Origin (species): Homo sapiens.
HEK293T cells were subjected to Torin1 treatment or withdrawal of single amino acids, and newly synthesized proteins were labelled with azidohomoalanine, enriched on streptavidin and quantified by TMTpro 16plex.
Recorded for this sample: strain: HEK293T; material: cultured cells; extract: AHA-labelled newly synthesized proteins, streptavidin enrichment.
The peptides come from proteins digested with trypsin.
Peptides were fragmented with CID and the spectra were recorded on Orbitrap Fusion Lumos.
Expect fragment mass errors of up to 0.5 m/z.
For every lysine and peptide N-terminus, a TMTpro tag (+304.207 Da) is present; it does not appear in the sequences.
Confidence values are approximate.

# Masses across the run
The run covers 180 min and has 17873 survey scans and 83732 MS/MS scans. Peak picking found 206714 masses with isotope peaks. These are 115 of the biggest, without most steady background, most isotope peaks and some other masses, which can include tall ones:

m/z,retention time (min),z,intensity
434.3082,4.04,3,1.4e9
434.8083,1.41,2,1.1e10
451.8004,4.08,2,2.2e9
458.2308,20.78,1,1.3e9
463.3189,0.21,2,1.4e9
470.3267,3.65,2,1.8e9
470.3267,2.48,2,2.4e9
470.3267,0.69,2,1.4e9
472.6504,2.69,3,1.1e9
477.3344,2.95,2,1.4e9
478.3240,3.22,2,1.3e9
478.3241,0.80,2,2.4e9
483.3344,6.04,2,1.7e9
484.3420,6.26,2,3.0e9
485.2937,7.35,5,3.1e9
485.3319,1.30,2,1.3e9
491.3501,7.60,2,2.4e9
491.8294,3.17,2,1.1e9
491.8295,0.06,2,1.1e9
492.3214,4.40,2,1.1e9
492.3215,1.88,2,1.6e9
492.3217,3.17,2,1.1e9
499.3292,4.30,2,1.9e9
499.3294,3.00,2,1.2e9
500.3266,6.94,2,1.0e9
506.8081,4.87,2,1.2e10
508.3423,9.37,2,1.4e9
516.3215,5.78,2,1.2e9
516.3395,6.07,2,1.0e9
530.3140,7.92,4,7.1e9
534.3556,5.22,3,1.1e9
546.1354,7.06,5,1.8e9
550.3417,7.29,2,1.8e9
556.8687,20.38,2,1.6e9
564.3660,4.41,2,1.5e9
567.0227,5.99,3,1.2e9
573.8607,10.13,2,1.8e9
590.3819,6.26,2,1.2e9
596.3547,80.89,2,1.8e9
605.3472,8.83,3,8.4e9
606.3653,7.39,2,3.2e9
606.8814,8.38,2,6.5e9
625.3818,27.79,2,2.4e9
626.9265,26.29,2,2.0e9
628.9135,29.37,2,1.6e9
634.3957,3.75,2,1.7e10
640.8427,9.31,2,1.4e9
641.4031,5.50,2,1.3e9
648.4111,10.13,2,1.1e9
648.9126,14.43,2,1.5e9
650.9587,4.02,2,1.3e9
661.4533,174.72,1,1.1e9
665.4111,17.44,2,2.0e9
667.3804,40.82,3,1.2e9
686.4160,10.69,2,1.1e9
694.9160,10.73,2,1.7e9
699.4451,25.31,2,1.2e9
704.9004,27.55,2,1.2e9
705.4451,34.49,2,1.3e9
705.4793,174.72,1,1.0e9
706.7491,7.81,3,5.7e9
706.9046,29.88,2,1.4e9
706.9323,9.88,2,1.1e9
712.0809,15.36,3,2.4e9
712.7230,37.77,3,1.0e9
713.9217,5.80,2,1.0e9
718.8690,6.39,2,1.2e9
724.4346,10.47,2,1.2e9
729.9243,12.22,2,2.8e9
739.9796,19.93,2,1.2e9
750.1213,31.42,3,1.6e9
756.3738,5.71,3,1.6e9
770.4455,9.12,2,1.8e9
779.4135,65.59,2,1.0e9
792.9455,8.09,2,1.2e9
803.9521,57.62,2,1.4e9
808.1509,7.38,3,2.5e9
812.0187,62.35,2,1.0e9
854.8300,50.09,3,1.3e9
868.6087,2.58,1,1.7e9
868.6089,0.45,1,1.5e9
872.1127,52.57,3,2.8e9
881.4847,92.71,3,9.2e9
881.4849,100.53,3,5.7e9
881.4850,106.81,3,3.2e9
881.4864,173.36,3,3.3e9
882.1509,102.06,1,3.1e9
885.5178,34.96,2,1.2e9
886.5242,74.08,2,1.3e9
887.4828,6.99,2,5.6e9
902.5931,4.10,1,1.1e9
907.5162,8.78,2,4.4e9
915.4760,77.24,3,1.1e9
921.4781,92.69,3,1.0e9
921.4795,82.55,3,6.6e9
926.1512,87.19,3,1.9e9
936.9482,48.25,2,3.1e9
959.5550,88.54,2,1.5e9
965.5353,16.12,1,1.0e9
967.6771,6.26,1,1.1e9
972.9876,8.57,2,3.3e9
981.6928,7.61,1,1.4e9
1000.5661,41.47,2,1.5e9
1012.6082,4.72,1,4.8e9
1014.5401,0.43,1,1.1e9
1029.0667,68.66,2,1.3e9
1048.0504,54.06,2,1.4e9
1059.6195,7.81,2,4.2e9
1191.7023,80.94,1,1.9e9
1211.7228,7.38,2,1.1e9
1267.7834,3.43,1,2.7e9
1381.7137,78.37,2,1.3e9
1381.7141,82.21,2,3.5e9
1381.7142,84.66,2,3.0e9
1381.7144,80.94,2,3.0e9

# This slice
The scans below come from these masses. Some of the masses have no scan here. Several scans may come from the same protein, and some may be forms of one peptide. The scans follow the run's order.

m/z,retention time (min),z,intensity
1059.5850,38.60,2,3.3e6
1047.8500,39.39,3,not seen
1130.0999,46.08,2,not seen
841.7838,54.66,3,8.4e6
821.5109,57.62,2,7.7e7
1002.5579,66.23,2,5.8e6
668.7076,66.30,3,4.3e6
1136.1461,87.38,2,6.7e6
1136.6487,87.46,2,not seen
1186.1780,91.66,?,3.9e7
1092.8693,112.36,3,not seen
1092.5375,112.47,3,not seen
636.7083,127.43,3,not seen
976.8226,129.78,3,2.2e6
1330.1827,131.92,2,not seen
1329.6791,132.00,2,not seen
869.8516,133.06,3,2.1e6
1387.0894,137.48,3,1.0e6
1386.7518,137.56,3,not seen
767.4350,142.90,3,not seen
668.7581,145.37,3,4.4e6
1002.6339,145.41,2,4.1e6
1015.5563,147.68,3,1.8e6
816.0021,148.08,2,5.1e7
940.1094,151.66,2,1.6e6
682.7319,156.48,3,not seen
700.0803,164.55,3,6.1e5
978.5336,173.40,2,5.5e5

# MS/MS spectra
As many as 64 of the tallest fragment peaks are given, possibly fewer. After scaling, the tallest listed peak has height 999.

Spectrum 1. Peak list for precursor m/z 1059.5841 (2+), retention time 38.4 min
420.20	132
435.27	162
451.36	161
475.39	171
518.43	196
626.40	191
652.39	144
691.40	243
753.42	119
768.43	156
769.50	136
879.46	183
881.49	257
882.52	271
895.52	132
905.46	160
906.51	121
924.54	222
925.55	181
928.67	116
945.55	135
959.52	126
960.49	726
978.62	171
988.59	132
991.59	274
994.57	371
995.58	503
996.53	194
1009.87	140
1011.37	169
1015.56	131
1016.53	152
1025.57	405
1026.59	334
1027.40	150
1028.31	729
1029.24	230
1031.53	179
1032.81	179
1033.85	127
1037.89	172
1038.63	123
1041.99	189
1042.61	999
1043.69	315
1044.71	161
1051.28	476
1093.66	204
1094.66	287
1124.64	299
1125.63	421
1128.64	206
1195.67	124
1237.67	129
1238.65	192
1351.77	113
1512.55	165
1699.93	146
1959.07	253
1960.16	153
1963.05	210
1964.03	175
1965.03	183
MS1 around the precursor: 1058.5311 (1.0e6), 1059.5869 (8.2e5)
Candidates:
- DNSFLIVTGNTGSGK, confident, 99%
Protein: Probable ATP-dependent RNA helicase DHX40 (DHX40, Q8IX18)
Peak labels: b1 420.20, y1 451.36, y4 652.39, y5 753.42, b4 768.43, b5 881.49, y7 924.54, b6 994.57, y8 1025.57, y8+i 1026.59, b7 1093.66, y9 1124.64, y10 1237.67

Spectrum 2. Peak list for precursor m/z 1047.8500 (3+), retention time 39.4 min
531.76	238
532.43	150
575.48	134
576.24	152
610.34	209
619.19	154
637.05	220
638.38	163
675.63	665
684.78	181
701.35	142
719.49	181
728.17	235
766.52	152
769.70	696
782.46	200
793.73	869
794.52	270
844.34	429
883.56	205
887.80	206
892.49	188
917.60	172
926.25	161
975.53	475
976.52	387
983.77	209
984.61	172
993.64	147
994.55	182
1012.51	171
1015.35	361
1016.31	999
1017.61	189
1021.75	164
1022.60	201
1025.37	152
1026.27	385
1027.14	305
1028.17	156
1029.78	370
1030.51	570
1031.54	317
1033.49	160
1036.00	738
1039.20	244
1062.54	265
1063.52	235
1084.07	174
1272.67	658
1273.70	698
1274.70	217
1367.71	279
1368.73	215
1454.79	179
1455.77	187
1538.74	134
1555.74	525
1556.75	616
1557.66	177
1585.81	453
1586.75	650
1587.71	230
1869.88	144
Candidates:
- N[Deamidated]SVDTATSSSLSTPSEPLSPTSSLGEER, likely, 65%
- NSVDTATSSSLSTPSEPLSPTSSLGEER picked at isotope +1, unlikely, 20%
Protein: Glycogen [starch] synthase, muscle (GYS1, P13807)
Peak labels under the best match: y10^2 531.76, y12^2 637.05, y13^2 701.35, y15^2 793.73, y16^2 844.34, y17^2 887.80, y9 975.53, b7 994.55, y10 1062.54, b19^2 1084.07, y12 1272.67, b12 1455.77, b13-18 1538.74, b13 1556.75, b13+i 1557.66, y15 1585.81, b16 1869.88

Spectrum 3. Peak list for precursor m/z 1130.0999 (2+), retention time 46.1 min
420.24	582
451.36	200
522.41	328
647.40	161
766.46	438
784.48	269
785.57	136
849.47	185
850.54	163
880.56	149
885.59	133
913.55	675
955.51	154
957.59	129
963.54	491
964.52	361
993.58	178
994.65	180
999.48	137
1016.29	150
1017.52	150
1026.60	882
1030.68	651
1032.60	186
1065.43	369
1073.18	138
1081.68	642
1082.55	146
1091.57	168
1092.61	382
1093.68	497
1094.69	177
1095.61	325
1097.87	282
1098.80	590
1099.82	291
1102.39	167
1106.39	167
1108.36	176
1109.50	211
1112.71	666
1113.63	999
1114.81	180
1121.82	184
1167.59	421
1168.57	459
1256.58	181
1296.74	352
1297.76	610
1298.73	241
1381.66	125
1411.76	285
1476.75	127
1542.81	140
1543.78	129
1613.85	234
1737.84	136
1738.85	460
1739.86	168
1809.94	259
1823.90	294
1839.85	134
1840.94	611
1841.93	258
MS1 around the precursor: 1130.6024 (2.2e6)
Candidates:
- FSGAVLNVPDTSDNSK, probable, 90%
Protein: Serine/threonine-protein kinase MRCK beta (CDC42BPB, Q9Y5S2)
Peak labels: y1 451.36, b5 766.46, y6 955.51, b7 993.58, b8 1092.61, y8 1167.59, y11-17 1476.75

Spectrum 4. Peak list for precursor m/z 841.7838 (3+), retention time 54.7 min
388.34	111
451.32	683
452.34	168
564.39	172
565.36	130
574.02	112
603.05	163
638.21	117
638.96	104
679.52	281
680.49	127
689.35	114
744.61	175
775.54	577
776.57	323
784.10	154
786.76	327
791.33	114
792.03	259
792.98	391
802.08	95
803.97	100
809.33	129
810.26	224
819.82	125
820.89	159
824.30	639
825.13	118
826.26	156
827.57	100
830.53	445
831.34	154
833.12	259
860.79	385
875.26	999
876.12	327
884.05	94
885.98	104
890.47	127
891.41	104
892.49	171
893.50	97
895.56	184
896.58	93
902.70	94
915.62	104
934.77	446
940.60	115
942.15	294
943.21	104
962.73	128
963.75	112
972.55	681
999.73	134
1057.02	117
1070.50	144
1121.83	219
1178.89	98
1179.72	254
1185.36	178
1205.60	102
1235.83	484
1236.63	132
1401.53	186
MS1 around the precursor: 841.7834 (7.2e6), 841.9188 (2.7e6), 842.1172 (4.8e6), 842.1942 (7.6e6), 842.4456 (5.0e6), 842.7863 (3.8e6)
Candidates:
- EAISDAALEATENEPLNK, probable, 90%
Protein: Zinc finger protein 638 (ZNF638, Q14966)
Peak labels: y4^2 388.34, y1 451.32, y1+i 452.34, b9^2 603.05, b10^2 638.21, b11^2 689.35, b12-18^2 744.61, y4 775.54, y4+i 776.57, b13^2 810.26, b14^2 875.26

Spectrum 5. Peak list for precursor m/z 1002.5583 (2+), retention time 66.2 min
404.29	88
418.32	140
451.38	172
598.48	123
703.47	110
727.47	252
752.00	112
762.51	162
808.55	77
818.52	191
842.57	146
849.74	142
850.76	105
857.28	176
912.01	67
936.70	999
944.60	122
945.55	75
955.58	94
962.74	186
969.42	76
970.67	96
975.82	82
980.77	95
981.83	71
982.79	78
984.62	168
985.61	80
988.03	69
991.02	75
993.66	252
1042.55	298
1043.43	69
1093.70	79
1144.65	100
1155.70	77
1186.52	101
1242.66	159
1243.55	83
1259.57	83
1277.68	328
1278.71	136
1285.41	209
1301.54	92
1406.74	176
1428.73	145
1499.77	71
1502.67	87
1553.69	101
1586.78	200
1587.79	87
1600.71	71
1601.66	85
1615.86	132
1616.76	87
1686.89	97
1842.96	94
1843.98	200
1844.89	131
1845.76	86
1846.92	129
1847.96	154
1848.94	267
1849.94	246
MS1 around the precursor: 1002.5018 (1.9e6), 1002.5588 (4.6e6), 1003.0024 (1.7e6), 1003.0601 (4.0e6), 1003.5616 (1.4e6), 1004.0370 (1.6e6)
Candidates:
- LSAGESISLDEFK, confident, 99%
Protein: Calcium uptake protein 2, mitochondrial (MICU2, Q8IYU8)
Peak labels: b1 418.32, y1 451.38, y2 598.48, y3 727.47, b5 762.51, y4 842.57, b7-18 944.60, y5 955.58, parent-18^2 993.66, y6 1042.55, y6+i 1043.43, b9-18 1144.65, y7 1155.70, y8 1242.66, y8+i 1243.55, b10 1277.68, b10+i 1278.71, b11 1406.74, y10 1428.73, y11 1499.77, b12 1553.69, y12 1586.78, y12+i 1587.79

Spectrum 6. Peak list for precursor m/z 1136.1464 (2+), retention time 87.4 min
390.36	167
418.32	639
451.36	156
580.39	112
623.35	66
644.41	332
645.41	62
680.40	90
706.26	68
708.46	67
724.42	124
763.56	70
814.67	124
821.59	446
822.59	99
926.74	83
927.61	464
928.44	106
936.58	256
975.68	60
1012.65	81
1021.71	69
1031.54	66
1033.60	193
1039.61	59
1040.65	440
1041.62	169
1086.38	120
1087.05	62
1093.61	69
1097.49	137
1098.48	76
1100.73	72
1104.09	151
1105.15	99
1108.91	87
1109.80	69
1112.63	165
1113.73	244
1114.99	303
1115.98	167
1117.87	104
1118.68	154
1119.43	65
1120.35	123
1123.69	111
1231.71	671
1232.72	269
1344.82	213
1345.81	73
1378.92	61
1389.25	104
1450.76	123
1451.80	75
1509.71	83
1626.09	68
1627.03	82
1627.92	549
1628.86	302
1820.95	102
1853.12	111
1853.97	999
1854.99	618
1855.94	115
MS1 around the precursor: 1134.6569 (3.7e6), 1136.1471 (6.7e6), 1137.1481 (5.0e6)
Candidates:
- IPEPWITPPDLQEK, confident, 99%
Protein: Zinc finger protein RFP (TRIM27, P14373)
Peak labels: a1 390.36, b1 418.32, y1 451.36, y2 580.39, b3 644.41, b3+i 645.41, y3 708.46, b4-17 724.42, y11^2 814.67, y4 821.59, y4+i 822.59, b5 or y13^2 927.61, y5 936.58, a6 1012.65, y6 1033.60, b6 1040.65, b6+i 1041.62, y7-18 1112.63, a7 or y7-17 1113.73, b7-18 1123.69, y8 1231.71, y8+i 1232.72, y9 1344.82, y9+i 1345.81, b10 1450.76, b10+i 1451.80, y11 1627.92, y11+i 1628.86, b13 1820.95, y13 1853.97, y13+i 1854.99

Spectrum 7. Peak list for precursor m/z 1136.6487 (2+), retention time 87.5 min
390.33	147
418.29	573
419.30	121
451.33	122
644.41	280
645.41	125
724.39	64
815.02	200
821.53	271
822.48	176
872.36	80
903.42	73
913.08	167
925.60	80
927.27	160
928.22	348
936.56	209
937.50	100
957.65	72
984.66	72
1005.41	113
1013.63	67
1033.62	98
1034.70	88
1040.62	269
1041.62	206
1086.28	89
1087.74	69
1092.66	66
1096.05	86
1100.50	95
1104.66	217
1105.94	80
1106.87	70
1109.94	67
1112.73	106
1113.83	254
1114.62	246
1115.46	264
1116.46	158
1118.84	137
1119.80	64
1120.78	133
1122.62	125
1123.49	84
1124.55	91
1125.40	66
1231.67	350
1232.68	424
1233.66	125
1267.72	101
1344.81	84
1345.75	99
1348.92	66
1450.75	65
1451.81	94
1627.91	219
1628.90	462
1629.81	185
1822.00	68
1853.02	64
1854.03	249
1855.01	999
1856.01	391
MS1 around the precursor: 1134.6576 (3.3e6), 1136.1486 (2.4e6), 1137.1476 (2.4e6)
Compared with scan 6, the neutral mass is about 1.00 Da heavier. Recurring here: that scan's b1, b3, b6, b10, y1 and y11^2.
Candidates:
- IPEPWITPPDLQ[Deamidated]EK, possible, 60%
- IPEPWITPPDLQEK picked at isotope +1, unlikely, 30%
Protein: Zinc finger protein RFP (TRIM27, P14373)
Peak labels under the best match: a1 390.33, b1 418.29, b1+i 419.30, y1 451.33, b3 644.41, b3+i 645.41, b4-17 724.39, y11^2 815.02, y4 822.48, y13^2 928.22, y5 937.50, b6 1040.62, b6+i 1041.62, y8 1232.68, y8+i 1233.66, y9 1345.75, b10 1450.75, y11 1628.90, y11+i 1629.81, b13 1822.00, y13 1855.01, y13+i 1856.01

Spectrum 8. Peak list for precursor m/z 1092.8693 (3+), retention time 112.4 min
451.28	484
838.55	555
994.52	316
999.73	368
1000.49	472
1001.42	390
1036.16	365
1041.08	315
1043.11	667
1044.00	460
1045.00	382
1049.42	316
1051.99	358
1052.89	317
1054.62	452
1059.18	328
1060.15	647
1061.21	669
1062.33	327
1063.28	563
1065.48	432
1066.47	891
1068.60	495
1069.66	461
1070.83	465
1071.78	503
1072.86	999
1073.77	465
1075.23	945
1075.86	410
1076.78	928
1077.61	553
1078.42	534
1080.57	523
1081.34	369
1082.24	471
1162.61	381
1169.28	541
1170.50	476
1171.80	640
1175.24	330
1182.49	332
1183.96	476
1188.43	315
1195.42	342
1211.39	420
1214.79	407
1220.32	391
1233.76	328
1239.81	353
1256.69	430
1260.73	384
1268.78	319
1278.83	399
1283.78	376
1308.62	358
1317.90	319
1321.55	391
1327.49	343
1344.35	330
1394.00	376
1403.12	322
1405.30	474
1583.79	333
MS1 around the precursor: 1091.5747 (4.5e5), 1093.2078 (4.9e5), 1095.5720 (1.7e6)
Candidates:
- WVTFPQVDGQWEELSGLDEEQHSVR picked at isotope +1, unlikely, 20%
- WVTFPQVDGQ[Deamidated]WEELSGLDEEQHSVR, unlikely, 15%
Protein: Ephrin type-B receptor 4 (EPHB4, P54760), if the peptide is right
Peak labels under the best match: y17^2 999.73, b6 1063.28, b16^2 1082.24, y10 1169.28

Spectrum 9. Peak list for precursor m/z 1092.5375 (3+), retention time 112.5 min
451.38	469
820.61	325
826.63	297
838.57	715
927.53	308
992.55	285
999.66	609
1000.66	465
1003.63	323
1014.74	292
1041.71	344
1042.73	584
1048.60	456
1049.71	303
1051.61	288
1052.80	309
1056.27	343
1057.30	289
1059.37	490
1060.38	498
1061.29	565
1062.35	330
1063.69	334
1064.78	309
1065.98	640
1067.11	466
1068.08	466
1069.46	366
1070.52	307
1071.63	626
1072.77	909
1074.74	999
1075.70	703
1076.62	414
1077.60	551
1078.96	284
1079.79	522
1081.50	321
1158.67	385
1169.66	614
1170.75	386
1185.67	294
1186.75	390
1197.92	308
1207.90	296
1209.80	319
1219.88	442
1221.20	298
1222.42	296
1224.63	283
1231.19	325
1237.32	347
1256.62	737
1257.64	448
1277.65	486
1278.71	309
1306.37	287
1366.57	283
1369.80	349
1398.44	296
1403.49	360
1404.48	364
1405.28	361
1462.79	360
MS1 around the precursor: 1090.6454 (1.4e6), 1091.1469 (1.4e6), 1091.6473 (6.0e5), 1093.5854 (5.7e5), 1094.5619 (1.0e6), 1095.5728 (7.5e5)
Candidates:
- WVTFPQVDGQWEELSGLDEEQHSVR, probable, 90%
Protein: Ephrin type-B receptor 4 (EPHB4, P54760)
Peak labels: b4 838.57, y8 999.66, y8+i 1000.66, b6 1063.69, y10 1169.66, y10+i 1170.75, y21^2 1219.88, y11 1256.62, y11+i 1257.64, y12 1369.80, b10 1462.79

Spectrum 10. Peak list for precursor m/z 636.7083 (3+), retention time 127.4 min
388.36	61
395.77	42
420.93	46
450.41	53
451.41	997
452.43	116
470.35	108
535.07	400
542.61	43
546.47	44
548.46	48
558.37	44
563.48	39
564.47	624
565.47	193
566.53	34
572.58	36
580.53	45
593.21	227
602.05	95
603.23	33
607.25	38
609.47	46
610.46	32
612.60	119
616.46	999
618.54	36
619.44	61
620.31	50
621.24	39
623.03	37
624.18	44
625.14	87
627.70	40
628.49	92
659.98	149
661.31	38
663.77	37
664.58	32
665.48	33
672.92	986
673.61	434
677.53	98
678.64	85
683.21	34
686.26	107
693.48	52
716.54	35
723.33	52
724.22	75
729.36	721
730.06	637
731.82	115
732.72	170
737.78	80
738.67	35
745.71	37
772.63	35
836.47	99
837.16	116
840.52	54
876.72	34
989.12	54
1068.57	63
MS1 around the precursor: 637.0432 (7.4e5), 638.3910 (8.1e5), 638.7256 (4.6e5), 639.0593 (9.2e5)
Candidates:
- LHREDFEIIK, likely, 65%
- LHREDFEILK, unlikely, 20%
Protein: Serine/threonine-protein kinase MRCK beta (CDC42BPB, Q9Y5S2) (or a close relative), if the peptide is right
Peak labels under the best match: y1 451.41, y1+i 452.43, y6^2 535.07, y2-18 546.47, y2 564.47, y2+i 565.47, b7^2 616.46, b8^2 672.92, y3 or y8^2 677.53, b3-18 693.48, b9^2 729.36, b4 840.52, y6 1068.57

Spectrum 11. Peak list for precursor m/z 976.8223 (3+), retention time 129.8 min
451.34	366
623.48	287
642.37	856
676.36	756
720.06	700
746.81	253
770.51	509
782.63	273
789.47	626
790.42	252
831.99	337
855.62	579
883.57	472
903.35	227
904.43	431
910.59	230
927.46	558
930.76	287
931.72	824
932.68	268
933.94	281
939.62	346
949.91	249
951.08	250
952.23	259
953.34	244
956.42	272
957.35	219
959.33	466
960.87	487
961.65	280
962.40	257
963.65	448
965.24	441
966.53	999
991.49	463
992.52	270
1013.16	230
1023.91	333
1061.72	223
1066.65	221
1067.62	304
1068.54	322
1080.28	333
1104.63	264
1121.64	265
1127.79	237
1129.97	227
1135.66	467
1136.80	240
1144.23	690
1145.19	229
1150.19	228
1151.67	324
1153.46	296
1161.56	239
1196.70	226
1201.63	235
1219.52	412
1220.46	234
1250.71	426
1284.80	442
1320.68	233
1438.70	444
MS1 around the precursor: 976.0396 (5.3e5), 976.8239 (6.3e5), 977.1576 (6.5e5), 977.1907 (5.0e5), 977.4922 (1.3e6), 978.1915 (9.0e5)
Candidates:
- IFNGTDGSENVTGLDLSDFPALADR, probable, 90%
Protein: CCR4-NOT transcription complex subunit 2 (CNOT2, Q9NZN8)
Peak labels: y6 642.37, b12^2 770.51, y7 789.47, y7+i 790.42, b14^2 855.62, y8 904.43, y9 991.49, b17^2 1013.16, b18-18^2 1061.72, y10 1104.63, b19^2 1144.23, y11-18 1201.63, y11 1219.52, y11+i 1220.46, b22^2 1284.80, b11 1438.70

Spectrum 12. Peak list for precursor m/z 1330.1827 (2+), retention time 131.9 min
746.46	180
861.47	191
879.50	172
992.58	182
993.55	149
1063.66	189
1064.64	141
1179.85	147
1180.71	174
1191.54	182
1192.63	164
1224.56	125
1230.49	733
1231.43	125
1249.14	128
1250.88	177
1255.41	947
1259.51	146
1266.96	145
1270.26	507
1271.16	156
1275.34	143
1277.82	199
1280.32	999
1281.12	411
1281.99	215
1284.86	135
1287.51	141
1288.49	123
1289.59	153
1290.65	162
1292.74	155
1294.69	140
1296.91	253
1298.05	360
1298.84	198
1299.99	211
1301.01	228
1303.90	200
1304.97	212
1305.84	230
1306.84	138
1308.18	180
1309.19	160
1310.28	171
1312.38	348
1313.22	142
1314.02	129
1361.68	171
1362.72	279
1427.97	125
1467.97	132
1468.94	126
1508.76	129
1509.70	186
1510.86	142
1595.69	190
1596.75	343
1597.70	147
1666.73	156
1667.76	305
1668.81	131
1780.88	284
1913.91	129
Candidates:
- ESASSILASFGLSNEDLEELSR picked at isotope +1, likely, 70%
- ESASSILASFGLSN[Deamidated]EDLEELSR, unlikely, 20%
Protein: Zinc finger protein 638 (ZNF638, Q14966)
Peak labels under the best match: y6 746.46, y7 or b6-18 861.47, b6 879.50, b7 992.58, b8 1063.66, b8+i 1064.64, y10 1191.54, y10+i 1192.63, b10 1298.05, y12 1361.68, b12 1467.97, b12+i 1468.94, y13 1508.76, y14 1595.69, y15 1666.73, b15-17 1780.88

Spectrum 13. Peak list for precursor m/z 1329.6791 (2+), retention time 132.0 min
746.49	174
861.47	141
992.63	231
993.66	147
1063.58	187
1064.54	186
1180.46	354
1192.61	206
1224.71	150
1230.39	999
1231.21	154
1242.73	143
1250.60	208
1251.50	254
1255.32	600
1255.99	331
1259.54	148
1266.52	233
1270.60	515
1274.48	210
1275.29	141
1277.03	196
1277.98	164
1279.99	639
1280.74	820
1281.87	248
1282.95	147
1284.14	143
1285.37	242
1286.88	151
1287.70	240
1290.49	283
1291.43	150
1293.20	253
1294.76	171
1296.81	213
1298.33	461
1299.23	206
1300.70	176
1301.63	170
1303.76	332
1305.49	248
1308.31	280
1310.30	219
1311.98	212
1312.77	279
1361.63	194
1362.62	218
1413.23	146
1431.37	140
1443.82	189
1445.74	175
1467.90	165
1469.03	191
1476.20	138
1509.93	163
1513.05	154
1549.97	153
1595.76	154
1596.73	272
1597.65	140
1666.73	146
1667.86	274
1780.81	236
Candidates:
- ESASSILASFGLSNEDLEELSR, probable, 90%
Protein: Zinc finger protein 638 (ZNF638, Q14966)
Peak labels: y6 746.49, y7 or b6-18 861.47, b7 992.63, b7+i 993.66, b8 1063.58, y12 1361.63, b12 1467.90, y14 1595.76, y15 1666.73, b15-17 1780.81

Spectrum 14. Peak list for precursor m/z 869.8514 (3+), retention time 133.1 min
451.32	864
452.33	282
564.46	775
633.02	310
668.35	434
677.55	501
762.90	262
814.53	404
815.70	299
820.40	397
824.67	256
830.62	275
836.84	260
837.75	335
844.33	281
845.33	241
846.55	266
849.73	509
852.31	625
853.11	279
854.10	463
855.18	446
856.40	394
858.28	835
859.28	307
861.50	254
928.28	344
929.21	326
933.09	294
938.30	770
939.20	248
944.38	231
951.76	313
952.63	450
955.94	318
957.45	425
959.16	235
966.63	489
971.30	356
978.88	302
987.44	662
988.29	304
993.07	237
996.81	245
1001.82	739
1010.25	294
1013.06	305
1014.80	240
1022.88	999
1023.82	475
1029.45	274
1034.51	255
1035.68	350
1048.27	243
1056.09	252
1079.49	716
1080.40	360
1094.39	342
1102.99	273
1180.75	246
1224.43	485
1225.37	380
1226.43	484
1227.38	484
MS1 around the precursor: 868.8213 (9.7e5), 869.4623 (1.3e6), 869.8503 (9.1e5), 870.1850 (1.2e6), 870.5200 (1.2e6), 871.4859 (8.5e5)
Candidates:
- RFLEHMQDKHIIK, possible, 40%
- VFTTVSQITAIEAQHLLK, unlikely, 20%
Peak labels under the best match: y1 451.32, y1+i 452.33, y2 564.46, y3 677.55, y4 814.53, y10^2 944.38, b5 987.44, b5+i 988.29, b11^2 1022.88, b12^2 1079.49

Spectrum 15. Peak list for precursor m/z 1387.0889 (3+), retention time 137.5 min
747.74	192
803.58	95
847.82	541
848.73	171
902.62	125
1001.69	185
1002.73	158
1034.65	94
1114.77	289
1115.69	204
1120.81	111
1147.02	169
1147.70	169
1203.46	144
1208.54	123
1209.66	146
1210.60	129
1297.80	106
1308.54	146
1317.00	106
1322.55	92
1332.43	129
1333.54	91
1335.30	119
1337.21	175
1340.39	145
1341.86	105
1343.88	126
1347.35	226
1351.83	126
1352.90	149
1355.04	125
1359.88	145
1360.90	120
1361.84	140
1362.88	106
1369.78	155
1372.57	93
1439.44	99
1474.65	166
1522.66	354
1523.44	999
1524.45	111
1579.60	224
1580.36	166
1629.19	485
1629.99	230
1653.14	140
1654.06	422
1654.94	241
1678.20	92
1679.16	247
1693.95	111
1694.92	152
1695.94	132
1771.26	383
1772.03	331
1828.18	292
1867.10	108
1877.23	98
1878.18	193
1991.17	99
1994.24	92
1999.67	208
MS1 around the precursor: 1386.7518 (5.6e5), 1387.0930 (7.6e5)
Candidates:
- TVLGQVVLPGEELLLPEQEDAEGPGGAVERPLSLN[Deamidated]AR picked at isotope +1, possible, 50%
- TVLGQVVLPGEELLLPEQ[Deamidated]EDAEGPGGAVERPLSLNAR picked at isotope +1, possible, 40%
Protein: Exosome complex component RRP40 (EXOSC3, Q9NQT5)
Peak labels under the best match: b5 803.58, y17^2 847.82, b6 902.62, b7 1001.69, b8 1114.77, b8+i 1115.69, y22^2 1147.02, y23^2 1203.46, y11-17 1209.66, y11-17+i 1210.60, y25^2 1317.00, y28^2 1474.65, y29^2 1522.66, y30^2 1579.60, y31^2 1629.19, y17 1694.92, y17+i 1695.94, y34^2 1771.26, y36^2 1877.23

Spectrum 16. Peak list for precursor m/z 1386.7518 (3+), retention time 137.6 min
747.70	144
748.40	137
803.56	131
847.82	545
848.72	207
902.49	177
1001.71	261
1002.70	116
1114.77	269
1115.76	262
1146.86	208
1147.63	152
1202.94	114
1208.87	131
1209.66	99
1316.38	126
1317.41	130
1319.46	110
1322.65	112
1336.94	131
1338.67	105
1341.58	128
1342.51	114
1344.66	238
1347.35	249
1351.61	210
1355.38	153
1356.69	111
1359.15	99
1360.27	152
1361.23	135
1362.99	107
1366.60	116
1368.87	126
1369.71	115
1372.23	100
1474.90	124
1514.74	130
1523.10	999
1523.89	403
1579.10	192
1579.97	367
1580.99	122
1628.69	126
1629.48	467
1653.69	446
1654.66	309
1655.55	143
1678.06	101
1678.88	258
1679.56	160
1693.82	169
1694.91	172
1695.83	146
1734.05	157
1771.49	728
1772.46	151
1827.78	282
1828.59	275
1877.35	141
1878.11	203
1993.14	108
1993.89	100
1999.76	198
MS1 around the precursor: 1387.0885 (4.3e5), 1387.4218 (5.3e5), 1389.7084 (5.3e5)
Candidates:
- TVLGQVVLPGEELLLPEQEDAEGPGGAVERPLSLNAR picked at isotope +1, unlikely, 20%
- TVLGQVVLPGEELLLPEQEDAEGPGGAVERPLSLN[Deamidated]AR, unlikely, 10%
- TVLGQVVLPGEELLLPEQ[Deamidated]EDAEGPGGAVERPLSLNAR, unlikely, 5%
Protein: Exosome complex component RRP40 (EXOSC3, Q9NQT5), if the peptide is right
Peak labels under the best match: y15^2 747.70, b5 803.56, y17^2 847.82, b6 902.49, b7 1001.71, b7+i 1002.70, b8 1114.77, y22^2 1146.86, y25^2 1316.38, y13-17 1322.65, y30^2 1579.10, y31^2 1628.69, y32^2 1678.06, y17 1693.82, y17+i 1694.91

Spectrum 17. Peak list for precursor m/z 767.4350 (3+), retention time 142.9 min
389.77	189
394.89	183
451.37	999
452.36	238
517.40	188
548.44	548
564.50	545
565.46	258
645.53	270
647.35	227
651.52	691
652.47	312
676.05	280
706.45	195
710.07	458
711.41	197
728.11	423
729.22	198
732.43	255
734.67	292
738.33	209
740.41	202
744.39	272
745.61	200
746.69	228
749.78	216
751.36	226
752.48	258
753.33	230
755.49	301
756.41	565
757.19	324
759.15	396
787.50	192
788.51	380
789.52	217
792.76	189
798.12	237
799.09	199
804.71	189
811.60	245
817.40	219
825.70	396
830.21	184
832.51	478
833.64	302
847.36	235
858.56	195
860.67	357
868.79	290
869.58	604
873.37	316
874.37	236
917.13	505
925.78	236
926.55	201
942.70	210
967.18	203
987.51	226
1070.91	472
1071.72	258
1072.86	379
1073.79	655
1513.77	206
Candidates:
- IVWEFEQLYHSLK, confident, 99%
Protein: Zinc finger protein RFP (TRIM27, P14373)
Peak labels: y4^2 394.89, y1 451.37, y1+i 452.36, b2 517.40, y2 564.50, y2+i 565.46, y3 651.52, y3+i 652.47, y4 788.51, y4+i 789.52, b10^2 825.70, b4 832.51, b4+i 833.64, b12^2 925.78

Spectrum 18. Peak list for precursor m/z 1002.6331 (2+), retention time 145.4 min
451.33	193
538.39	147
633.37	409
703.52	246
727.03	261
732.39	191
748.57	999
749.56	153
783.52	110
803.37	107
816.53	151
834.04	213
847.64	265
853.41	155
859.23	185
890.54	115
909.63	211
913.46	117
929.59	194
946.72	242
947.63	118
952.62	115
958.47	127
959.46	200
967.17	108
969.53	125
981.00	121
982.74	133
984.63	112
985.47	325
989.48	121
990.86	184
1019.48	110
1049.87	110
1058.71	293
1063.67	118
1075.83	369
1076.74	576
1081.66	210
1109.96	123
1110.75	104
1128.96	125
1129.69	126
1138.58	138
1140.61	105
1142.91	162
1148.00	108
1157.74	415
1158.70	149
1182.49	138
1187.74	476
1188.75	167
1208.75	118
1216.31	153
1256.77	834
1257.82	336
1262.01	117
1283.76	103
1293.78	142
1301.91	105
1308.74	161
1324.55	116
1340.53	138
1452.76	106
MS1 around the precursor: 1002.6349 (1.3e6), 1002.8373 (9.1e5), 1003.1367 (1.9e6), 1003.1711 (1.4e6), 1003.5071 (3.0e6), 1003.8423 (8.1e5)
Candidates:
- LGLDILEVVPISK, confident, 99%
Protein: Probable ATP-dependent RNA helicase DHX40 (DHX40, Q8IX18)
Peak labels: y1 451.33, y2 538.39, b4 703.52, y4 748.57, y4+i 749.56, b5 816.53, y5 847.64, b6 929.59, y6 946.72, y6+i 947.63, b7 1058.71, y7 1075.83, b8 1157.74, b8+i 1158.70, b9 1256.77, b9+i 1257.82, y9 1301.91

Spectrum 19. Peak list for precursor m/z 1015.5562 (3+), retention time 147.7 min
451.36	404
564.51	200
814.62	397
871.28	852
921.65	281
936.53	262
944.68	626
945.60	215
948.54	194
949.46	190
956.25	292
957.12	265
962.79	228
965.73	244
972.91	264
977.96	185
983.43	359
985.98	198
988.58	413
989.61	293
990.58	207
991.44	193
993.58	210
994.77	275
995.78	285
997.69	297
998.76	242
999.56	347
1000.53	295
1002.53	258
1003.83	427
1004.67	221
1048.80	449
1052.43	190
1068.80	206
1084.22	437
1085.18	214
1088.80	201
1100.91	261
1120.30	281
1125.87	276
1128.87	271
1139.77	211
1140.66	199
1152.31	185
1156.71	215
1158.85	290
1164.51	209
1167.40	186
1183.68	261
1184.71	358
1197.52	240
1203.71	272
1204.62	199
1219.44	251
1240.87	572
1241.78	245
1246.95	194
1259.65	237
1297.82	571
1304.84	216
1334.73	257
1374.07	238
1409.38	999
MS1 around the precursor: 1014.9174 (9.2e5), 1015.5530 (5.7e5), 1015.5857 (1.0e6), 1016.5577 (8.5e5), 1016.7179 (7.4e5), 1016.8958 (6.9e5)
Candidates:
- KEDFAEWLLFFTNTENK, probable, 90%
Protein: Calcium uptake protein 2, mitochondrial (MICU2, Q8IYU8)
Peak labels: y1 451.36, b8^2 814.62, b9^2 871.28, b10^2 944.68, y6-17 993.58, b12^2 1068.80, b13^2 1125.87, b15^2 1240.87, b16^2 1297.82, y8 1304.84

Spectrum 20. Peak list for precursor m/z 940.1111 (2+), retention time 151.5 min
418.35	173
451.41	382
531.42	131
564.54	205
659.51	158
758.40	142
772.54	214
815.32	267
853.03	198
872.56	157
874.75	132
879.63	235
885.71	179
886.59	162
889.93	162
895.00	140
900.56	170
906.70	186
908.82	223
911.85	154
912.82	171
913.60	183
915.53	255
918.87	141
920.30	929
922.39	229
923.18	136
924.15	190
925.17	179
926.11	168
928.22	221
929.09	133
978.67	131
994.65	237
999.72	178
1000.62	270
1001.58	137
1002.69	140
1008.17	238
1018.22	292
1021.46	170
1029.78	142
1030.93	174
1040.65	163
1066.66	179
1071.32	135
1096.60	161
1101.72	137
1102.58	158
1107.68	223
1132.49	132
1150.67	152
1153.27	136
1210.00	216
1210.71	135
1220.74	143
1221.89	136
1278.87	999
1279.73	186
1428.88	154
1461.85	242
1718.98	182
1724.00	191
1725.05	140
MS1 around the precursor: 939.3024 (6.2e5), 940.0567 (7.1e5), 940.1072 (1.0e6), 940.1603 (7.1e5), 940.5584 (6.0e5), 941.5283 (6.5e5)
Candidates:
- LLQIIDTTLLK, confident, 99%
Protein: Vam6/Vps39-like protein (VPS39, Q96JC1)
Peak labels: b1 418.35, y1 451.41, b2 531.42, y2 564.54, b3 659.51, b4 772.54, y5 879.63, b5 885.71, y6 994.65, b6 1000.62, b6+i 1001.58, b7 1101.72, y7 1107.68, y8 1220.74, y8+i 1221.89, b10 1428.88, y10 1461.85

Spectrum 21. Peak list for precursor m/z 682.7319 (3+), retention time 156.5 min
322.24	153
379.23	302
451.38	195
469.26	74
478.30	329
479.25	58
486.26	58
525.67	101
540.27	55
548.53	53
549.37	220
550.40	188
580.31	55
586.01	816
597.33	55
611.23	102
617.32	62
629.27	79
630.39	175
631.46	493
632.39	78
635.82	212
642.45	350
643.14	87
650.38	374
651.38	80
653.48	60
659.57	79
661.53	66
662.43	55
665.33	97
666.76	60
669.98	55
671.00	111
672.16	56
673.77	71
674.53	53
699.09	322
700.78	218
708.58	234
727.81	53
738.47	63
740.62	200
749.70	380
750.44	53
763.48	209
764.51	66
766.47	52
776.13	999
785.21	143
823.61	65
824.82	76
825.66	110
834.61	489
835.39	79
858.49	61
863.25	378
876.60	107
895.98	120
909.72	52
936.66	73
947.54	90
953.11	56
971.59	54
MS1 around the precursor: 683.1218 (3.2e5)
Candidates:
- VGGIPGWQALLTAVGFR, confident, 99%
Protein: Tetratricopeptide repeat protein 28 (TTC28, Q96AY4)
Peak labels: y2 322.24, y3 379.23, y4 478.30, y4+i 479.25, y5 549.37, b9^2 586.01, b4 or y11^2 631.46, b10^2 642.45, y6 650.38, y6+i 651.38, b11^2 699.09, y13^2 708.58, b12-18^2 740.62, b12^2 749.70, y7 763.48, y7+i 764.51, b13-18^2 776.13, b13^2 785.21, b14-18^2 825.66, b14^2 834.61, b15^2 863.25, y8 876.60, b16^2 936.66, y9 947.54, b7 971.59

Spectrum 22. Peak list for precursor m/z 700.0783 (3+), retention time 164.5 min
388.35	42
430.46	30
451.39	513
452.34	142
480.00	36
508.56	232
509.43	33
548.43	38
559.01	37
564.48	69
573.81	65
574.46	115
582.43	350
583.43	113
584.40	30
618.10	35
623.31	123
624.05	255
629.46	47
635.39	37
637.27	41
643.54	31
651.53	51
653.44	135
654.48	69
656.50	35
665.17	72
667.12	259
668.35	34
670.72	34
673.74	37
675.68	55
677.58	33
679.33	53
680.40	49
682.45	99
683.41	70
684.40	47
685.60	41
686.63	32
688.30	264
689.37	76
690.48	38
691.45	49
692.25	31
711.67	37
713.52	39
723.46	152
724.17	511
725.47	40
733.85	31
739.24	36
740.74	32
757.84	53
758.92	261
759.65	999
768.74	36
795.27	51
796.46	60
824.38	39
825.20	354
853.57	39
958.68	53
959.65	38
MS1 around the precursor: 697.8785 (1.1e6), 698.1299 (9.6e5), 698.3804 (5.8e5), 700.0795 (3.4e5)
Candidates:
- SLQLLVGMVEAAMK, confident, 99%
Protein: Tetratricopeptide repeat protein 28 (TTC28, Q96AY4)
Peak labels: y1 451.39, y1+i 452.34, b7^2 508.56, y2 582.43, y2+i 583.43, b9^2 623.31, y3 653.44, y3+i 654.48, b10^2 688.30, b11^2 723.46, b12^2 758.92, y5 853.57, b6 958.68, b6+i 959.65

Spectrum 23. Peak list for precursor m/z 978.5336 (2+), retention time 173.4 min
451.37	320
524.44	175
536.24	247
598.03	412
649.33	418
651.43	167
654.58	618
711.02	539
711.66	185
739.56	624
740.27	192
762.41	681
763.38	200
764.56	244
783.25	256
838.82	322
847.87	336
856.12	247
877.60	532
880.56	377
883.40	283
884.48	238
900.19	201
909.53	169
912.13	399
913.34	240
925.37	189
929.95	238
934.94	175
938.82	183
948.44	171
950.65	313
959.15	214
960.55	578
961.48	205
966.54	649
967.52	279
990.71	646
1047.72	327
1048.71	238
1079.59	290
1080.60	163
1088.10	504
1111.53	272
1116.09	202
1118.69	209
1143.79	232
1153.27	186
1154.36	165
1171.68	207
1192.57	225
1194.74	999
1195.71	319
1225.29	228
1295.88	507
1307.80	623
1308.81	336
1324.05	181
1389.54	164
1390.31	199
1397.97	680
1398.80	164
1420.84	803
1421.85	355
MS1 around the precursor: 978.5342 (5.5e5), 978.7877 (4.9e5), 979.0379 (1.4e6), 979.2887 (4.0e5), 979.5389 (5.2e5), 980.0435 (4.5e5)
Candidates:
- AIQFLLGFLLGSEED, confident, 99%
Protein: Inositol polyphosphate 5-phosphatase OCRL (OCRL, Q01968)
Peak labels: y5 536.24, y6 649.33, y7 762.41, y7+i 763.38, b4 764.56, b5 877.60, y8 909.53, y9-18 948.44, y9 966.54, y9+i 967.52, b6 990.71, b7 1047.72, b7+i 1048.71, y10 1079.59, y10+i 1080.60, y11 1192.57, b8 1194.74, b8+i 1195.71, b9 1307.80, b9+i 1308.81, b10 1420.84, b10+i 1421.85

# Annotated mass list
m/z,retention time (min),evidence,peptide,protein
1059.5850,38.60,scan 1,DNSFLIVTGNTGSGK,DHX40
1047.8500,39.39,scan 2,N[Deamidated]SVDTATSSSLSTPSEPLSPTSSLGEER (uncertain),GYS1
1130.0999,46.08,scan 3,FSGAVLNVPDTSDNSK,CDC42BPB
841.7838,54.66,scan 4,EAISDAALEATENEPLNK,ZNF638
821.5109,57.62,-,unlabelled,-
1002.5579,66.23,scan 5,LSAGESISLDEFK,MICU2
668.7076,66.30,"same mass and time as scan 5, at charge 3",LSAGESISLDEFK,MICU2
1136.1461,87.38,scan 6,IPEPWITPPDLQEK,TRIM27
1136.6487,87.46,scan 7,IPEPWITPPDLQ[Deamidated]EK (uncertain),TRIM27
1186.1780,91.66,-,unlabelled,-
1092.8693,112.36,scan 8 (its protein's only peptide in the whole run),WVTFPQVDGQWEELSGLDEEQHSVR picked at isotope +1 (only a guess),"EPHB4, if the peptide is right (rests on one peptide)"
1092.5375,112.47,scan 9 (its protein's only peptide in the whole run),WVTFPQVDGQWEELSGLDEEQHSVR,EPHB4 (rests on one peptide)
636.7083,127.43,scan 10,LHREDFEIIK (uncertain),"CDC42BPB (or a close relative), if the peptide is right"
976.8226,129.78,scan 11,IFNGTDGSENVTGLDLSDFPALADR,CNOT2
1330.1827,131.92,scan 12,ESASSILASFGLSNEDLEELSR picked at isotope +1 (uncertain),ZNF638
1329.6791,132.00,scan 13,ESASSILASFGLSNEDLEELSR,ZNF638
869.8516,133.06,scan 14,RFLEHMQDKHIIK (only a guess),-
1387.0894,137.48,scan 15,TVLGQVVLPGEELLLPEQEDAEGPGGAVERPLSLN[Deamidated]AR picked at isotope +1 (uncertain),EXOSC3
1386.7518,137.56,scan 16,TVLGQVVLPGEELLLPEQEDAEGPGGAVERPLSLNAR picked at isotope +1 (only a guess),"EXOSC3, if the peptide is right"
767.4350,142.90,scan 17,IVWEFEQLYHSLK,TRIM27
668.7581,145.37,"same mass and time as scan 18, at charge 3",LGLDILEVVPISK,DHX40
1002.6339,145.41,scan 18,LGLDILEVVPISK,DHX40
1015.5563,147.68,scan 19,KEDFAEWLLFFTNTENK,MICU2
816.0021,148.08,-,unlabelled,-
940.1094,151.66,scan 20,LLQIIDTTLLK,VPS39
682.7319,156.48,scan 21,VGGIPGWQALLTAVGFR,TTC28
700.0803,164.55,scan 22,SLQLLVGMVEAAMK,TTC28
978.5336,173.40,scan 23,AIQFLLGFLLGSEED,OCRL

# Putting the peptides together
- Scans 1 and 18: 2 peptides of Probable ATP-dependent RNA helicase DHX40 (DHX40, Q8IX18). These scans cover residues 68-82 and 375-387 of its 779 residues.
- Scans 4, 12 and 13: 2 peptides of Zinc finger protein 638 (ZNF638, Q14966). These scans cover residues 138-159 and 882-899 of its 1978 residues.
- Scans 5 and 19: 2 peptides of Calcium uptake protein 2, mitochondrial (MICU2, Q8IYU8). These scans cover residues 280-296 and 307-319 of its 434 residues.
- Scans 6, 7 and 17: 2 peptides of Zinc finger protein RFP (TRIM27, P14373). These scans cover residues 182-194 and 263-276 of its 513 residues.
- Scans 21 and 22: 2 peptides of Tetratricopeptide repeat protein 28 (TTC28, Q96AY4). These scans cover residues 159-172 and 1775-1791 of its 2481 residues.